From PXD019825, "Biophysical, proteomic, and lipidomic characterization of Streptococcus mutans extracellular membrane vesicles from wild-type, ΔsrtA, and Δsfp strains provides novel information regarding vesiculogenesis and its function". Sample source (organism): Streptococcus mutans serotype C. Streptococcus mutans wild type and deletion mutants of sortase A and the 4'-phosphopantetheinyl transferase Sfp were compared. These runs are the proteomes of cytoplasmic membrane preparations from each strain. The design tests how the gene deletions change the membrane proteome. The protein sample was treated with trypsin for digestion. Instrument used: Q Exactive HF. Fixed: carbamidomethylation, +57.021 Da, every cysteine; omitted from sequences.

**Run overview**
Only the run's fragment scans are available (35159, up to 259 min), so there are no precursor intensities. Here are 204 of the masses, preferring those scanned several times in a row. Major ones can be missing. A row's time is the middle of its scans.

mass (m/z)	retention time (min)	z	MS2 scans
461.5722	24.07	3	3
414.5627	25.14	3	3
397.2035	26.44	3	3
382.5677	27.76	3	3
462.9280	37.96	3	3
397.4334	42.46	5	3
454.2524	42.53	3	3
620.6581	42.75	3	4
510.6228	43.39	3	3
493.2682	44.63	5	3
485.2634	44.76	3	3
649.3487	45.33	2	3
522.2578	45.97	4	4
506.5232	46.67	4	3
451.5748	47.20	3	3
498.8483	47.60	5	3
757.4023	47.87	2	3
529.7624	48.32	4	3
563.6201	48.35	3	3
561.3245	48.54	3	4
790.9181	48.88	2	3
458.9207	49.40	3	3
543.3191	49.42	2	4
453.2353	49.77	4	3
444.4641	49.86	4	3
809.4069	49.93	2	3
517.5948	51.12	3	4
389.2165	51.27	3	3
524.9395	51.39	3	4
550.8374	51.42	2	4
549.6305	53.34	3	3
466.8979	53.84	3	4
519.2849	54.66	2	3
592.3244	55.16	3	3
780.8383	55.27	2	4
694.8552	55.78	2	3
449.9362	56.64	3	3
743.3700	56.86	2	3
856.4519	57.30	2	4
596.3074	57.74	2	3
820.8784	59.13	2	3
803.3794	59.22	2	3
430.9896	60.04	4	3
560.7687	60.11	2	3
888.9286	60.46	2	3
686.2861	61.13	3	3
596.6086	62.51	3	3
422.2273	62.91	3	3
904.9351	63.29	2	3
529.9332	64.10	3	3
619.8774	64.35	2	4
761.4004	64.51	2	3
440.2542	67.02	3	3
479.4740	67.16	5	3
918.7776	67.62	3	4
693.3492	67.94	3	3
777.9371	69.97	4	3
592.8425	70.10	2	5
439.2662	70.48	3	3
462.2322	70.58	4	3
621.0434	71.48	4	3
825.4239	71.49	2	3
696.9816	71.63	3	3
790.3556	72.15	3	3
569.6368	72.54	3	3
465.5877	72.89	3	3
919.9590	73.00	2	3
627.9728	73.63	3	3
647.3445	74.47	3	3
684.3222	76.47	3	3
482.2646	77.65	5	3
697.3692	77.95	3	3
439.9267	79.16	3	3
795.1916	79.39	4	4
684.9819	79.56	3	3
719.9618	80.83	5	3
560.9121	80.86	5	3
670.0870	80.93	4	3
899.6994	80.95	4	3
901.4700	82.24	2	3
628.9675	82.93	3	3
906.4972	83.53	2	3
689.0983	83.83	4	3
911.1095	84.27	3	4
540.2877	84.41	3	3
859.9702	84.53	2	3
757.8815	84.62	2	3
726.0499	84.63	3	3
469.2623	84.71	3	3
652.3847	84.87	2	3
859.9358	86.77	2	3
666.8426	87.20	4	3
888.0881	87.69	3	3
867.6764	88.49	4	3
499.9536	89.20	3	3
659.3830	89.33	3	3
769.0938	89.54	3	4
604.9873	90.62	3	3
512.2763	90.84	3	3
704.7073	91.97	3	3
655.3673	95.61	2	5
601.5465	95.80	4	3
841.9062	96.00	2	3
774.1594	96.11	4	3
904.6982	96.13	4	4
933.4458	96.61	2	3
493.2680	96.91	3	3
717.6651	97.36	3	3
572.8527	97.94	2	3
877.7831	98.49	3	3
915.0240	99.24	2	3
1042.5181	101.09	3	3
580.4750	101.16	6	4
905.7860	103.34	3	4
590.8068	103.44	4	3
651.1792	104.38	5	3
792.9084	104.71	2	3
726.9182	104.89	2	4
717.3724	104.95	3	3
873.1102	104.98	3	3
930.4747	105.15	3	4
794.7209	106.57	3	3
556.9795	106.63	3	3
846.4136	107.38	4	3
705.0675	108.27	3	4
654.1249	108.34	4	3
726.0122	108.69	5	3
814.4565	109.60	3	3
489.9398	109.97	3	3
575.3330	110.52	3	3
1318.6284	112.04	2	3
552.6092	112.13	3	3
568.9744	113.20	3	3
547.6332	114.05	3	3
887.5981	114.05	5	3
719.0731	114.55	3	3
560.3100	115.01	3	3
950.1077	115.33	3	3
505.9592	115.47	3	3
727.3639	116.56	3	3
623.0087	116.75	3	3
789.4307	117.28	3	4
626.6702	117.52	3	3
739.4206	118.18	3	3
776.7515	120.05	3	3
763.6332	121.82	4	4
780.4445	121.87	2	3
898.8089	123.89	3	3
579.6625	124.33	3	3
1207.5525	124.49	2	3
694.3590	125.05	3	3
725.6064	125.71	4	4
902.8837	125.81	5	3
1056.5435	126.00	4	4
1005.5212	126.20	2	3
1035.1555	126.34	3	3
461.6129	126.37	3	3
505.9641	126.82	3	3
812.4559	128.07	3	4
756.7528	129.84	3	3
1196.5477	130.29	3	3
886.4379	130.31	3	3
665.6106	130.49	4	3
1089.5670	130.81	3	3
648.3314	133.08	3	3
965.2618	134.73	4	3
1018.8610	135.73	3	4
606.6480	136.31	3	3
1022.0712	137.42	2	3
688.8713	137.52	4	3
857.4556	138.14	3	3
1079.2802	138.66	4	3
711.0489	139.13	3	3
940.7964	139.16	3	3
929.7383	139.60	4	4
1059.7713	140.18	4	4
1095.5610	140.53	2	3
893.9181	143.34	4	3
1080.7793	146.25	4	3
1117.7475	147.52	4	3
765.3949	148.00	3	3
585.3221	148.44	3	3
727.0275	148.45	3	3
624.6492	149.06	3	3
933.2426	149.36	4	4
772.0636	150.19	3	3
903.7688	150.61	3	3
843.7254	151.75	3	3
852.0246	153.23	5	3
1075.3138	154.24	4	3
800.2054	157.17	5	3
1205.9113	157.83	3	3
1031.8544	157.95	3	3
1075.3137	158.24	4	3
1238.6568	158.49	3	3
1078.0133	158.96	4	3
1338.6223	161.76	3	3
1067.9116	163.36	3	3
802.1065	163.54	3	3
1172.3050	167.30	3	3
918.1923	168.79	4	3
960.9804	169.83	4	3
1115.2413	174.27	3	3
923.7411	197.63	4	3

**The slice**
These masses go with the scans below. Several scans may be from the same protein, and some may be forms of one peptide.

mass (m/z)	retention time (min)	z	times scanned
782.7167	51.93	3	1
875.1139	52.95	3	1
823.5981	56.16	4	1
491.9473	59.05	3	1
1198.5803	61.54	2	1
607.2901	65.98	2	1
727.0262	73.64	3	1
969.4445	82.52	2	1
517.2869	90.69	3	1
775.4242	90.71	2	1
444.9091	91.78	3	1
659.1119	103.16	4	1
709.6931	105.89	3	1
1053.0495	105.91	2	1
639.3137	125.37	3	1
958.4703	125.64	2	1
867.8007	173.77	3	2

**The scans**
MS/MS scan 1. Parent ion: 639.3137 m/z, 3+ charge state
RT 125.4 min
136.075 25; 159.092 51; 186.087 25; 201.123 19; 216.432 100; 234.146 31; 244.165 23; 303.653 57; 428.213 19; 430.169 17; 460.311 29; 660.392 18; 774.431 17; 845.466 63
What each peak is: 234.146 is y2 +SK | 460.311 is y4 +LI | 660.392 is y6 +AE | 774.431 is y7 +N | 845.466 is y8 +A | 201.123 is b2 +LS | 186.087 is int. AN | 428.213 is int. NAEL | 430.169 is int. WQD | 136.075 is Imm-Y | 159.092 is Imm-W
Interpretation: LSWQDYFMANAELISK - very likely

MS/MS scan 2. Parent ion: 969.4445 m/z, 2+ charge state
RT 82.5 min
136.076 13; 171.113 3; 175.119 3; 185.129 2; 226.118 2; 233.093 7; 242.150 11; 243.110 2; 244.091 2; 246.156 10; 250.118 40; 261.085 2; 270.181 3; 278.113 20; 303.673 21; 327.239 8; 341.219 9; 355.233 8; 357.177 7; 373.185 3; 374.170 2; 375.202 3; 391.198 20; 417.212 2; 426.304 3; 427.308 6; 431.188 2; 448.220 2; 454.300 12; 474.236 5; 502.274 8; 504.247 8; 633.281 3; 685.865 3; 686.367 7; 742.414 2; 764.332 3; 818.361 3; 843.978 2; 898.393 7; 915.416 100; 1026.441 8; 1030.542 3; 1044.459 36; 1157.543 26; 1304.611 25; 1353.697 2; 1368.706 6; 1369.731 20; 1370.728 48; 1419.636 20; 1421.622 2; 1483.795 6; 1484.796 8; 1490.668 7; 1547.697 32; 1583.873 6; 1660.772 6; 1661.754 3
What each peak is: 175.119 is y1 +R | 246.156 is y2 +A | 375.202 is y3 +E | 633.281 is y5 +EE | 818.361 is y7 +AN | 915.416 is y8 +P | 1044.459 is y9 +E | 1157.543 is y10 +L | 1304.611 is y11 +F | 1419.636 is y12 +D | 1490.668 is y13 +A | 1547.697 is y14 +G | 1660.772 is y15 +L | 278.113 is b2 +NY | 391.198 is b3 +L | 448.220 is b4 +G | 898.393 is y8-17 | 1026.441 is y9-18 | 261.085 is b2-17 | 373.185 is b3-18 | 374.170 is b3-17 | 431.188 is b4-17 | 764.332 is b7-17 | 250.118 is a2 | 171.113 is int. LG | 244.091 is int. NE | 357.177 is int. LGAD | 136.076 is Imm-Y
Interpretation: NYLGADFLEPANEEEAR - near certain
Looks chimeric with: AIGLVIPELNGKLDGAAQR, charge 2, m/z 968.05; its peaks: 185.129 is b2 | 242.150 is b3 | 355.233 is b4 | 454.300 is b5 | 502.274 is y5

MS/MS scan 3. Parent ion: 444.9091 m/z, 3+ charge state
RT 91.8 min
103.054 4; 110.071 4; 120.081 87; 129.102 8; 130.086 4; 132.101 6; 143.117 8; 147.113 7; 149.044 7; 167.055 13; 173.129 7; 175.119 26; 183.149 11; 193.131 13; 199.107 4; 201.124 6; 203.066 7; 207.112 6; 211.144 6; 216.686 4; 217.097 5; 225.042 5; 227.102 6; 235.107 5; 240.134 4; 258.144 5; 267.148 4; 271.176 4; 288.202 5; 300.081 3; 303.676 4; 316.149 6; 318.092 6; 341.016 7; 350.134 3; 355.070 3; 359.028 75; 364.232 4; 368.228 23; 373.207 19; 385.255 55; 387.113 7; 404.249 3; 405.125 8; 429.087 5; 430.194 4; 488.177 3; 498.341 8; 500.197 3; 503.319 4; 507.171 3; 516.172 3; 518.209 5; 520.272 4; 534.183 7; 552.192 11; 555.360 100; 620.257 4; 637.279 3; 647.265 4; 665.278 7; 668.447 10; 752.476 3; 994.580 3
What each peak is: 175.119 is y1 +R | 288.202 is y2 +I | 385.255 is y3 +P | 193.131 is y3^2 | 498.341 is y4 +L | 555.360 is y5 +G | 668.447 is y6 +I | 235.107 is b2 +FS | 350.134 is b3 +D | 552.192 is b5 +SD | 665.278 is b6 +L | 271.176 is y2-17 | 368.228 is y3-17 | 217.097 is b2-18 | 534.183 is b5-18 | 647.265 is b6-18 | 207.112 is a2 | 637.279 is a6 | 183.149 is int. LP-28 | 203.066 is int. SD | 211.144 is int. LP | 300.081 is int. DSD-18 | 316.149 is int. SDL | 318.092 is int. DSD | 405.125 is int. SDSD | 120.081 is Imm-F
Interpretation: FSDSDLIGLPIR - near certain

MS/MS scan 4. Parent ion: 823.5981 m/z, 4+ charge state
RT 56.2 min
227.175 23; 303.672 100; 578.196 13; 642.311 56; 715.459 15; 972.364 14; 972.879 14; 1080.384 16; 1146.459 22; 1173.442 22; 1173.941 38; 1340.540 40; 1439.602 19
What each peak is: 642.311 is y5 | 1146.459 is y9 | 1340.540 is y11 +GH | 1439.602 is y12 +V | 972.364 is y16^2 | 1173.442 is y20^2 | 227.175 is b2 +II | 1173.941 is y20^2 M+1
Interpretation: IIATGYNGGVADTDNCDDVGHEMEDGHCIR - toss-up

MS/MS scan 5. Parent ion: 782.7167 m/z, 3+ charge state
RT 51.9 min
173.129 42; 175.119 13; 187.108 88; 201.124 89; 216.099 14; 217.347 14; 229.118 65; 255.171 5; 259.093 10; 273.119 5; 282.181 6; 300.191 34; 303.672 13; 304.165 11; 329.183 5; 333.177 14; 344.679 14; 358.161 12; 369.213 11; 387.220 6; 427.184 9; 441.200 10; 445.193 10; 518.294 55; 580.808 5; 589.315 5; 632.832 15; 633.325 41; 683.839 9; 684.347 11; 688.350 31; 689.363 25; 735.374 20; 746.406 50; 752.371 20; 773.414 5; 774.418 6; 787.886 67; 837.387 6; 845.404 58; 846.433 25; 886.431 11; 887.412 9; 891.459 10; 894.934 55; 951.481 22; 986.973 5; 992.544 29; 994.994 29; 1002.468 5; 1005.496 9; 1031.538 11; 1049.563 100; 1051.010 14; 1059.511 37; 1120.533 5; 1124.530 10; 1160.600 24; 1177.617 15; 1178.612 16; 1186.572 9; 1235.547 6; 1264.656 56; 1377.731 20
What each peak is: 175.119 is y1 +R | 304.165 is y2 +E | 688.350 is y5 +NRN | 344.679 is y5^2 | 683.839 is y11^2 | 752.371 is y12^2 +H | 787.886 is y13^2 +A | 845.404 is y14^2 +D | 894.934 is y15^2 +V | 951.481 is y16^2 +L | 994.994 is y17^2 +S | 1059.511 is y18^2 +E | 229.118 is b2 +VE | 358.161 is b3 +E | 445.193 is b4 +S | 1186.572 is y10-17 | 886.431 is y15-17^2 | 1051.010 is y18-17^2 | 427.184 is b4-18 | 201.124 is a2 | 259.093 is int. EE | 684.347 is y11^2 M+1
Interpretation: VEESLVDAHYSVLTDNRNER - near certain
Looks chimeric with: SVLSQGFVLDGKGEK, charge 2, m/z 782.42; its peaks: 187.108 is b2 | 300.191 is b3 | 333.177 is y3 | 518.294 is y5 | 633.325 is y6 | 746.406 is y7 | 992.544 is y9 | 1049.563 is y10 | 1177.617 is y11 | 1264.656 is y12 | 1377.731 is y13

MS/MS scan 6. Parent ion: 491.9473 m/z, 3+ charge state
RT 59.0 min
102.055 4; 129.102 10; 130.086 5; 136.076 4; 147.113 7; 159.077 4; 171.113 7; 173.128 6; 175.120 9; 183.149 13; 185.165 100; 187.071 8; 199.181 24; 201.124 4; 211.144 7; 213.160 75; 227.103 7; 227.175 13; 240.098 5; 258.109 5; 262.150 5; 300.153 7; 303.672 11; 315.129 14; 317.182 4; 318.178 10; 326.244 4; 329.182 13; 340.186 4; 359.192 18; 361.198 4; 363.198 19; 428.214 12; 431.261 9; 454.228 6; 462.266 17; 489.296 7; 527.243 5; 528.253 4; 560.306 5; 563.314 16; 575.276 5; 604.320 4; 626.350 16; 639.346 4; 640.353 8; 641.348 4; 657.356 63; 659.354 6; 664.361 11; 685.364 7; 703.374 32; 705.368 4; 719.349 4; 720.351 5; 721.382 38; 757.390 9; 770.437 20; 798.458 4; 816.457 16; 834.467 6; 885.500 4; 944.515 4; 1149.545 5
What each peak is: no assignments
Interpretation: no confident match

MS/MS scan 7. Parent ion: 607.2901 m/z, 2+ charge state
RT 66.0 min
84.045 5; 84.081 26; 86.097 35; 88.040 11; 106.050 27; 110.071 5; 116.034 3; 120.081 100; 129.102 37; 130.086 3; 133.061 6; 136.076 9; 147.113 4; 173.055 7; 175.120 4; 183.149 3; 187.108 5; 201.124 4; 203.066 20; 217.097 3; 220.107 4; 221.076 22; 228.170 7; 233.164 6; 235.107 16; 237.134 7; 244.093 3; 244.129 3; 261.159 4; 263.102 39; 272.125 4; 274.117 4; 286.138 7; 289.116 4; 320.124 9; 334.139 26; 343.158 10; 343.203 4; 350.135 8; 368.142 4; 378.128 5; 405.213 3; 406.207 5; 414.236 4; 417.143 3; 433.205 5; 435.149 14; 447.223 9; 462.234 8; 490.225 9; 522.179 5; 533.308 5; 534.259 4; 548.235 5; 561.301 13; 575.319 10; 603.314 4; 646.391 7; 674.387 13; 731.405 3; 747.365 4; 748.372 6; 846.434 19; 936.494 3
What each peak is: 106.050 is y1 +S | 221.076 is y2 +D | 368.142 is y3 +F | 228.170 is b2 +VK | 343.203 is b3 +D | 414.236 is b4 +A | 561.301 is b5 +F | 674.387 is b6 +I | 731.405 is b7 +G | 846.434 is b8 +D | 88.040 is y1-18 | 203.066 is y2-18 | 350.135 is y3-18 | 522.179 is y5-18 | 533.308 is a5 | 646.391 is a6 | 173.055 is int. GD | 233.164 is int. FI-28 | 235.107 is int. DF-28 | 244.129 is int. KD | 261.159 is int. FI | 263.102 is int. DF | 286.138 is int. IGD | 320.124 is int. GDF | 334.139 is int. DAF | 378.128 is int. DFD | 433.205 is int. FIGD | 435.149 is int. GDFD | 447.223 is int. DAFI | 462.234 is int. KDAF | 84.081 is Imm-K-17 | 86.097 is Imm-L/I | 120.081 is Imm-F
Interpretation: VKDAFIGDFDS - near certain

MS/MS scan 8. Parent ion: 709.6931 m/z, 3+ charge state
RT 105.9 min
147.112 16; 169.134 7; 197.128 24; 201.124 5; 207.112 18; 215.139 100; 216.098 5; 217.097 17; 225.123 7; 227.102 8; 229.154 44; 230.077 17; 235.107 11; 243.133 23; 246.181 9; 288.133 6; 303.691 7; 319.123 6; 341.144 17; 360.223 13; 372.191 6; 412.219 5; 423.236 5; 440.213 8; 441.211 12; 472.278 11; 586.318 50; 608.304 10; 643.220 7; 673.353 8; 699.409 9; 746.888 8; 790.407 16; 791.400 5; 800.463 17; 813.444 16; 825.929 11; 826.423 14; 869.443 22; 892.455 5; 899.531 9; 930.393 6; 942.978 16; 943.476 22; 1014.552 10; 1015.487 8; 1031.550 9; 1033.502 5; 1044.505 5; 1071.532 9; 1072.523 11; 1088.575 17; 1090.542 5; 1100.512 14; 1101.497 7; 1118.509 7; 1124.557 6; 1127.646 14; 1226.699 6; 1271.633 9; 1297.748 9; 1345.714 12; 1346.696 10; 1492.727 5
What each peak is: no assignments
Interpretation: unidentified

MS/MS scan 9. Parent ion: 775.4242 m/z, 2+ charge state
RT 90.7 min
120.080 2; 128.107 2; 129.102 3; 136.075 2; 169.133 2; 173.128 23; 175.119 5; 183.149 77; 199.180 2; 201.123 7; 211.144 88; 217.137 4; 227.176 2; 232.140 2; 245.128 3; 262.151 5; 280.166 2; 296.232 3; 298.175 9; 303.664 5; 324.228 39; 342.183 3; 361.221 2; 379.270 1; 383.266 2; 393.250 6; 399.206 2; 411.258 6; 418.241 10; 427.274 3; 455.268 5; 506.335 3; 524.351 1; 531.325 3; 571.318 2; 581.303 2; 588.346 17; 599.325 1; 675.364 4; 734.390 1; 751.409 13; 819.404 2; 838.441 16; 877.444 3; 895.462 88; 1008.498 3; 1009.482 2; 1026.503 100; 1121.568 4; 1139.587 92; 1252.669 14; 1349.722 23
What each peak is: 175.119 is y1 +R | 262.151 is y2 +S | 361.221 is y3 +V | 418.241 is y4 +G | 531.325 is y5 +I | 588.346 is y6 +G | 751.409 is y7 +Y | 838.441 is y8 +S | 895.462 is y9 +G | 1026.503 is y10 +M | 1139.587 is y11 +I | 1252.669 is y12 +I | 1349.722 is y13 +P | 675.364 is y13^2 | 201.123 is b2 +SI | 298.175 is b3 +P | 411.258 is b4 +I | 571.318 is y6-17 | 734.390 is y7-17 | 877.444 is y9-18 | 1008.498 is y10-18 | 1009.482 is y10-17 | 1121.568 is y11-18 | 280.166 is b3-18 | 393.250 is b4-18 | 506.335 is b5-18 | 173.128 is a2 | 383.266 is a4 | 183.149 is int. IP-28 | 199.180 is int. II-28 | 211.144 is int. IP | 227.176 is int. II | 324.228 is int. IPI | 455.268 is int. PIIM | 599.325 is int. PIIMGS | 136.075 is Imm-Y
Interpretation: SIPIIMGSYGIGVSR - near certain

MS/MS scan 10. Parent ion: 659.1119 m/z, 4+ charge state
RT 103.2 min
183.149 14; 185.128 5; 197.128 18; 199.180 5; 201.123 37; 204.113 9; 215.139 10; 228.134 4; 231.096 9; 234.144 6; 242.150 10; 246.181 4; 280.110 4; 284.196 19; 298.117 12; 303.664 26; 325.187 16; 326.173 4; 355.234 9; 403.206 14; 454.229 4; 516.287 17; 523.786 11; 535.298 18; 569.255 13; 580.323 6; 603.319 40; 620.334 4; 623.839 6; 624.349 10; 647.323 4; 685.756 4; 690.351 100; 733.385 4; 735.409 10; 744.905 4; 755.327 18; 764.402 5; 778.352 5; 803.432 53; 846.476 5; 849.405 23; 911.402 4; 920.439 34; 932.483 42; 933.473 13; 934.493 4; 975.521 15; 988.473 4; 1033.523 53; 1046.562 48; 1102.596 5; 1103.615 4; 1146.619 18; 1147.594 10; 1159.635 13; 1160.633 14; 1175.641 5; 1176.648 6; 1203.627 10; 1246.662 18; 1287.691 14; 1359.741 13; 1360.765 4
What each peak is: 403.206 is y3 +NNR | 516.287 is y4 +L | 603.319 is y5 +S | 690.351 is y6 +S | 803.432 is y7 +I | 932.483 is y8 +E | 1033.523 is y9 +T | 1146.619 is y10 +L | 201.123 is b2 +SL | 735.409 is b8 | 1175.641 is b12 | 1246.662 is b13 +A | 623.839 is b13^2 | 1359.741 is b14 +L | 185.128 is int. AL | 197.128 is int. TI-18 | 215.139 is int. TI | 228.134 is int. LN | 231.096 is int. TE | 242.150 is int. LQ | 355.234 is int. LQL | 1176.648 is b12 M+1
Interpretation: SLGGAVLHPTIEALQLTEISSLNNR - near certain
Looks chimeric with: IGIIAAMEEELK, charge 2, m/z 658.86; its peaks: 284.196 is b3 | 647.323 is y5 | 849.405 is y7 | 920.439 is y8 | 1203.627 is y11

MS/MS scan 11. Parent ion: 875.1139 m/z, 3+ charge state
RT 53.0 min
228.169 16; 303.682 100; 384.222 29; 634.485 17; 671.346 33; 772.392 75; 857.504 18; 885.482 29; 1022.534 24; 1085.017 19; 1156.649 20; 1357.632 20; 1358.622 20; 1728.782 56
What each peak is: 671.346 is y6 | 772.392 is y7 +T | 885.482 is y8 +L | 1022.534 is y9 +H | 1357.632 is y12 +DGY | 1728.782 is y16 | 1085.017 is y21^2 | 228.169 is b2 +VK | 384.222 is int. NAVV
Interpretation: VKNIGNAVVGANEDGYHLTGVNPER - very likely

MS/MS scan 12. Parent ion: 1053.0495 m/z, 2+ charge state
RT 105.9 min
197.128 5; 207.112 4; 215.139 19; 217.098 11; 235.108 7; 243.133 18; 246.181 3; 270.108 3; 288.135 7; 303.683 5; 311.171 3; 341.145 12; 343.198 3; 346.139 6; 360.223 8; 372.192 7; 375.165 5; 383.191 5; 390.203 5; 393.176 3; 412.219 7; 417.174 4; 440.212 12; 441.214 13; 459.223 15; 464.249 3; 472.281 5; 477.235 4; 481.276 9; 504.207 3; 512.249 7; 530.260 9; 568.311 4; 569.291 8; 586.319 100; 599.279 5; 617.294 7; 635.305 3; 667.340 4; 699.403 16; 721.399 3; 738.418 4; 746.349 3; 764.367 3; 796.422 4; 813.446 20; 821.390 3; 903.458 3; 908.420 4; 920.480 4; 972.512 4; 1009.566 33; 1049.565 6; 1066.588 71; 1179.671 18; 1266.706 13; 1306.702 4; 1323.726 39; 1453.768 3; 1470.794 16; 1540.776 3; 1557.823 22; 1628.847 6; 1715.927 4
What each peak is: 246.181 is y2 +VK | 360.223 is y3 +N | 586.319 is y5 +PE | 699.403 is y6 +L | 813.446 is y7 +N | 1009.566 is y9 +PV | 1066.588 is y10 +G | 1179.671 is y11 +L | 1266.706 is y12 +S | 1323.726 is y13 +G | 1470.794 is y14 +F | 1557.823 is y15 +S | 243.133 is b2 +EI | 390.203 is b3 +F | 477.235 is b4 +S | 635.305 is b6 +AS | 343.198 is y3-17 | 568.311 is y5-18 | 569.291 is y5-17 | 796.422 is y7-17 | 1049.565 is y10-17 | 1306.702 is y13-17 | 1453.768 is y14-17 | 372.192 is b3-18 | 459.223 is b4-18 | 530.260 is b5-18 | 617.294 is b6-18 | 764.367 is b7-18 | 908.420 is b9-18 | 215.139 is a2 | 197.128 is int. PV | 207.112 is int. FS-28 | 217.098 is int. FS-18 | 235.108 is int. FS | 311.171 is int. PVN | 341.145 is int. PEN | 393.176 is int. FSAS | 440.212 is int. PENV
Interpretation: EIFSASFGSLGPVNLPENVK - near certain

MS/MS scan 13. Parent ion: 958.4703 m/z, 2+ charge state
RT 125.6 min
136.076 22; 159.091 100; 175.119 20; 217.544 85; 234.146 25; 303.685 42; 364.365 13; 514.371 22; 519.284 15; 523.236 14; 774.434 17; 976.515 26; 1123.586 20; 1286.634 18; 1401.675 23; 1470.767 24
What each peak is: 234.146 is y2 +SK | 774.434 is y7 | 976.515 is y9 +MA | 1123.586 is y10 +F | 1286.634 is y11 +Y | 1401.675 is y12 +D | 136.076 is Imm-Y | 159.091 is Imm-W
Interpretation: LSWQDYFMANAELISK - very likely

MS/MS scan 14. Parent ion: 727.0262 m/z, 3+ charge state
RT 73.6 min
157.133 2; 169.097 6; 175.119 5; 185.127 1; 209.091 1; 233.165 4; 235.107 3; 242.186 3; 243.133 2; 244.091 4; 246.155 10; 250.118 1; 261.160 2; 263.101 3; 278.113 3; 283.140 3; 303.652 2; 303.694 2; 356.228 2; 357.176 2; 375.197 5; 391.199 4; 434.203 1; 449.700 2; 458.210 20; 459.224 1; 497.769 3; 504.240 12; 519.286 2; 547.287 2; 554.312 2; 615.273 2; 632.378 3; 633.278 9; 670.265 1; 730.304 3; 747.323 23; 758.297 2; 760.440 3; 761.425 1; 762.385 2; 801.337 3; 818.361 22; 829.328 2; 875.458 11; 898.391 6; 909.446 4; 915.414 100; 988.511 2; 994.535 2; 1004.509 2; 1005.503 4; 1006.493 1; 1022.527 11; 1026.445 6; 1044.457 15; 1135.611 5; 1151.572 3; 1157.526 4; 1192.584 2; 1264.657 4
Compared with scan 2, the neutral mass is about 241.18 Da heavier. The peaks in common include scan 2's y1, y2, y3, y5, y7, y8 and y9. Moved by the same mass: that scan's b2 to 519.286 (b4 here), b3 to 632.378 (b5 here).
What each peak is: 175.119 is y1 +R | 246.155 is y2 +A | 375.197 is y3 +E | 504.240 is y4 +E | 633.278 is y5 +E | 747.323 is y6 +N | 818.361 is y7 +A | 915.414 is y8 +P | 458.210 is y8^2 | 1044.457 is y9 +E | 242.186 is b2 +LK | 356.228 is b3 +N | 519.286 is b4 +Y | 632.378 is b5 +L | 760.440 is b7 +GA | 875.458 is b8 +D | 1022.527 is b9 +F | 1135.611 is b10 +L | 1264.657 is b11 +E | 615.273 is y5-18 | 730.304 is y6-17 | 801.337 is y7-17 | 898.391 is y8-17 | 449.700 is y8-17^2 | 1026.445 is y9-18 | 1004.509 is b9-18 | 1005.503 is b9-17 | 994.535 is a9 | 169.097 is int. PA | 233.165 is int. FL-28 | 235.107 is int. DF-28 | 243.133 is int. LE | 244.091 is int. NE | 250.118 is int. NY-28 | 261.160 is int. FL | 263.101 is int. DF | 278.113 is int. NY | 283.140 is int. PAN | 357.176 is int. LGAD | 391.199 is int. NYL | 670.265 is int. PANEEE
Interpretation: LKNYLGADFLEPANEEEAR - near certain

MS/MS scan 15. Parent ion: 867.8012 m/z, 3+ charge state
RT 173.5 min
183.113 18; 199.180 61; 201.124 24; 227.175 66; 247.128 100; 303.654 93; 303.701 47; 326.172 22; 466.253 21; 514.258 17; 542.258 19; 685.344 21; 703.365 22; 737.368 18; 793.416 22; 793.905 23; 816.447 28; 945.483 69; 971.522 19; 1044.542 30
What each peak is: 247.128 is y2 +ID | 703.365 is b7 | 816.447 is b8 +I | 945.483 is b9 +E | 1044.542 is b10 +V | 793.416 is b15^2 | 685.344 is b7-18
Interpretation: IKSTGDTIEVNAENLLETLSILID - very likely

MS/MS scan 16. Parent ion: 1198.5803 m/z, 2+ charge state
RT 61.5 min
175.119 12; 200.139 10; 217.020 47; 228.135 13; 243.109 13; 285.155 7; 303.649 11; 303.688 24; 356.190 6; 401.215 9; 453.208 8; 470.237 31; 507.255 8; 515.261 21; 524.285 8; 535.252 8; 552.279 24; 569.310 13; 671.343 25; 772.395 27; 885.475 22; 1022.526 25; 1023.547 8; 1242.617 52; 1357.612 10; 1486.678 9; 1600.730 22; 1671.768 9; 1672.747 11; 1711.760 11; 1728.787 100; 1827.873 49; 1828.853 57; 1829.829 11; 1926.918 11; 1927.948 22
Against scan 11, the neutral mass is about 227.17 Da lighter. Recurring here: scan 11's y6, y7, y8, y9 and y16.
What each peak is: 175.119 is y1 +R | 401.215 is y3 +PE | 515.261 is y4 +N | 671.343 is y6 +GV | 772.395 is y7 +T | 885.475 is y8 +L | 1022.526 is y9 +H | 1242.617 is y11 +GY | 1486.678 is y13 +ED | 1600.730 is y14 +N | 1671.768 is y15 +A | 1728.787 is y16 +G | 1827.873 is y17 +V | 1926.918 is y18 +V | 228.135 is b2 +NI | 285.155 is b3 +G | 470.237 is b5 +NA | 569.310 is b6 +V | 1711.760 is y16-17 | 453.208 is b5-17 | 552.279 is b6-17 | 1357.612 is b14-17 | 200.139 is a2 | 243.109 is int. GNA | 356.190 is int. IGNA
Interpretation: NIGNAVVGANEDGYHLTGVNPER - near certain

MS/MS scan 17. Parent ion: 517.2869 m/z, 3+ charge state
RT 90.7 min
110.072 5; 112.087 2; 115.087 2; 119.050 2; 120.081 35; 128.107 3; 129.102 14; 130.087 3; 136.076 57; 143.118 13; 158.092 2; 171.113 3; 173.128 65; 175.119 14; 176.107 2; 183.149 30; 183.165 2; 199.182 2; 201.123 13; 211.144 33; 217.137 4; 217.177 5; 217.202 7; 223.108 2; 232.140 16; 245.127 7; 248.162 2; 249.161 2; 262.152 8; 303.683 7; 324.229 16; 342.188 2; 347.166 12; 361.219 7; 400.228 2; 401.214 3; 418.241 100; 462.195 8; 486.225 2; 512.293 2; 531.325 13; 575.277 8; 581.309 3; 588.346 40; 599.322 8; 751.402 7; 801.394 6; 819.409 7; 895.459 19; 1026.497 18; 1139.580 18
The same neutral mass as scan 9, in a different charge state and at about the same time. Shared peaks include scan 9's y3, y4, y5, y6, y7, y9, y10 and y11.
What each peak is: 175.119 is y1 +R | 262.152 is y2 +S | 361.219 is y3 +V | 418.241 is y4 +G | 531.325 is y5 +I | 588.346 is y6 +G | 751.402 is y7 +Y | 895.459 is y9 +GS | 1026.497 is y10 +M | 1139.580 is y11 +I | 201.123 is b2 +SI | 158.092 is y1-17 | 245.127 is y2-17 | 400.228 is y4-18 | 401.214 is y4-17 | 173.128 is a2 | 143.118 is int. GI-28 | 171.113 is int. GI | 183.149 is int. IP-28 | 211.144 is int. IP | 324.229 is int. IPI | 512.293 is int. PIIMG | 599.322 is int. PIIMGS | 112.087 is Imm-R-17 | 136.076 is Imm-Y
Interpretation: SIPIIMGSYGIGVSR - near certain

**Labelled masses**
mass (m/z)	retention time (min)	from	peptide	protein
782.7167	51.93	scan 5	VEESLVDAHYSVLTDNRNER	proS
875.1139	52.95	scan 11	VKNIGNAVVGANEDGYHLTGVNPER	proS
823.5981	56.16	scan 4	IIATGYNGGVADTDNCDDVGHEMEDGHCIR (uncertain)	Competence protein ComE (A0AAX1K251), if the peptide is right
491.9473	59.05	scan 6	unknown	-
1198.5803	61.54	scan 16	NIGNAVVGANEDGYHLTGVNPER	proS
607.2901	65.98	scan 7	VKDAFIGDFDS	nadK
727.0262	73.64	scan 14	LKNYLGADFLEPANEEEAR	proS
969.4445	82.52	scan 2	NYLGADFLEPANEEEAR	proS
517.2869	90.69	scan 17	SIPIIMGSYGIGVSR	proS
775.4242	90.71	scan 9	SIPIIMGSYGIGVSR	proS
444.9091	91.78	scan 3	FSDSDLIGLPIR	proS
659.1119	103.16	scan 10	SLGGAVLHPTIEALQLTEISSLNNR	nadK
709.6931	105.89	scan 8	unknown	-
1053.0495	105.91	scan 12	EIFSASFGSLGPVNLPENVK	proS
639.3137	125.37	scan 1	LSWQDYFMANAELISK	Competence protein ComE (A0AAX1K251)
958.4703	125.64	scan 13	LSWQDYFMANAELISK	Competence protein ComE (A0AAX1K251)
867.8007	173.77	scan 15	IKSTGDTIEVNAENLLETLSILID	proS

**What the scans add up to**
- Scans 2, 3, 5, 9, 11, 12, 14, 15, 16 and 17: 9 peptides of Proline--tRNA ligase (proS, Q8DSJ9). These scans cover residues 343-381, 388-412, 470-484, 542-561, 566-577 and 593-616 of its 616 residues.
- Scans 7 and 10: 2 peptides of NAD kinase (nadK, Q8DU98). These scans cover residues 175-199 and 267-277 of its 277 residues.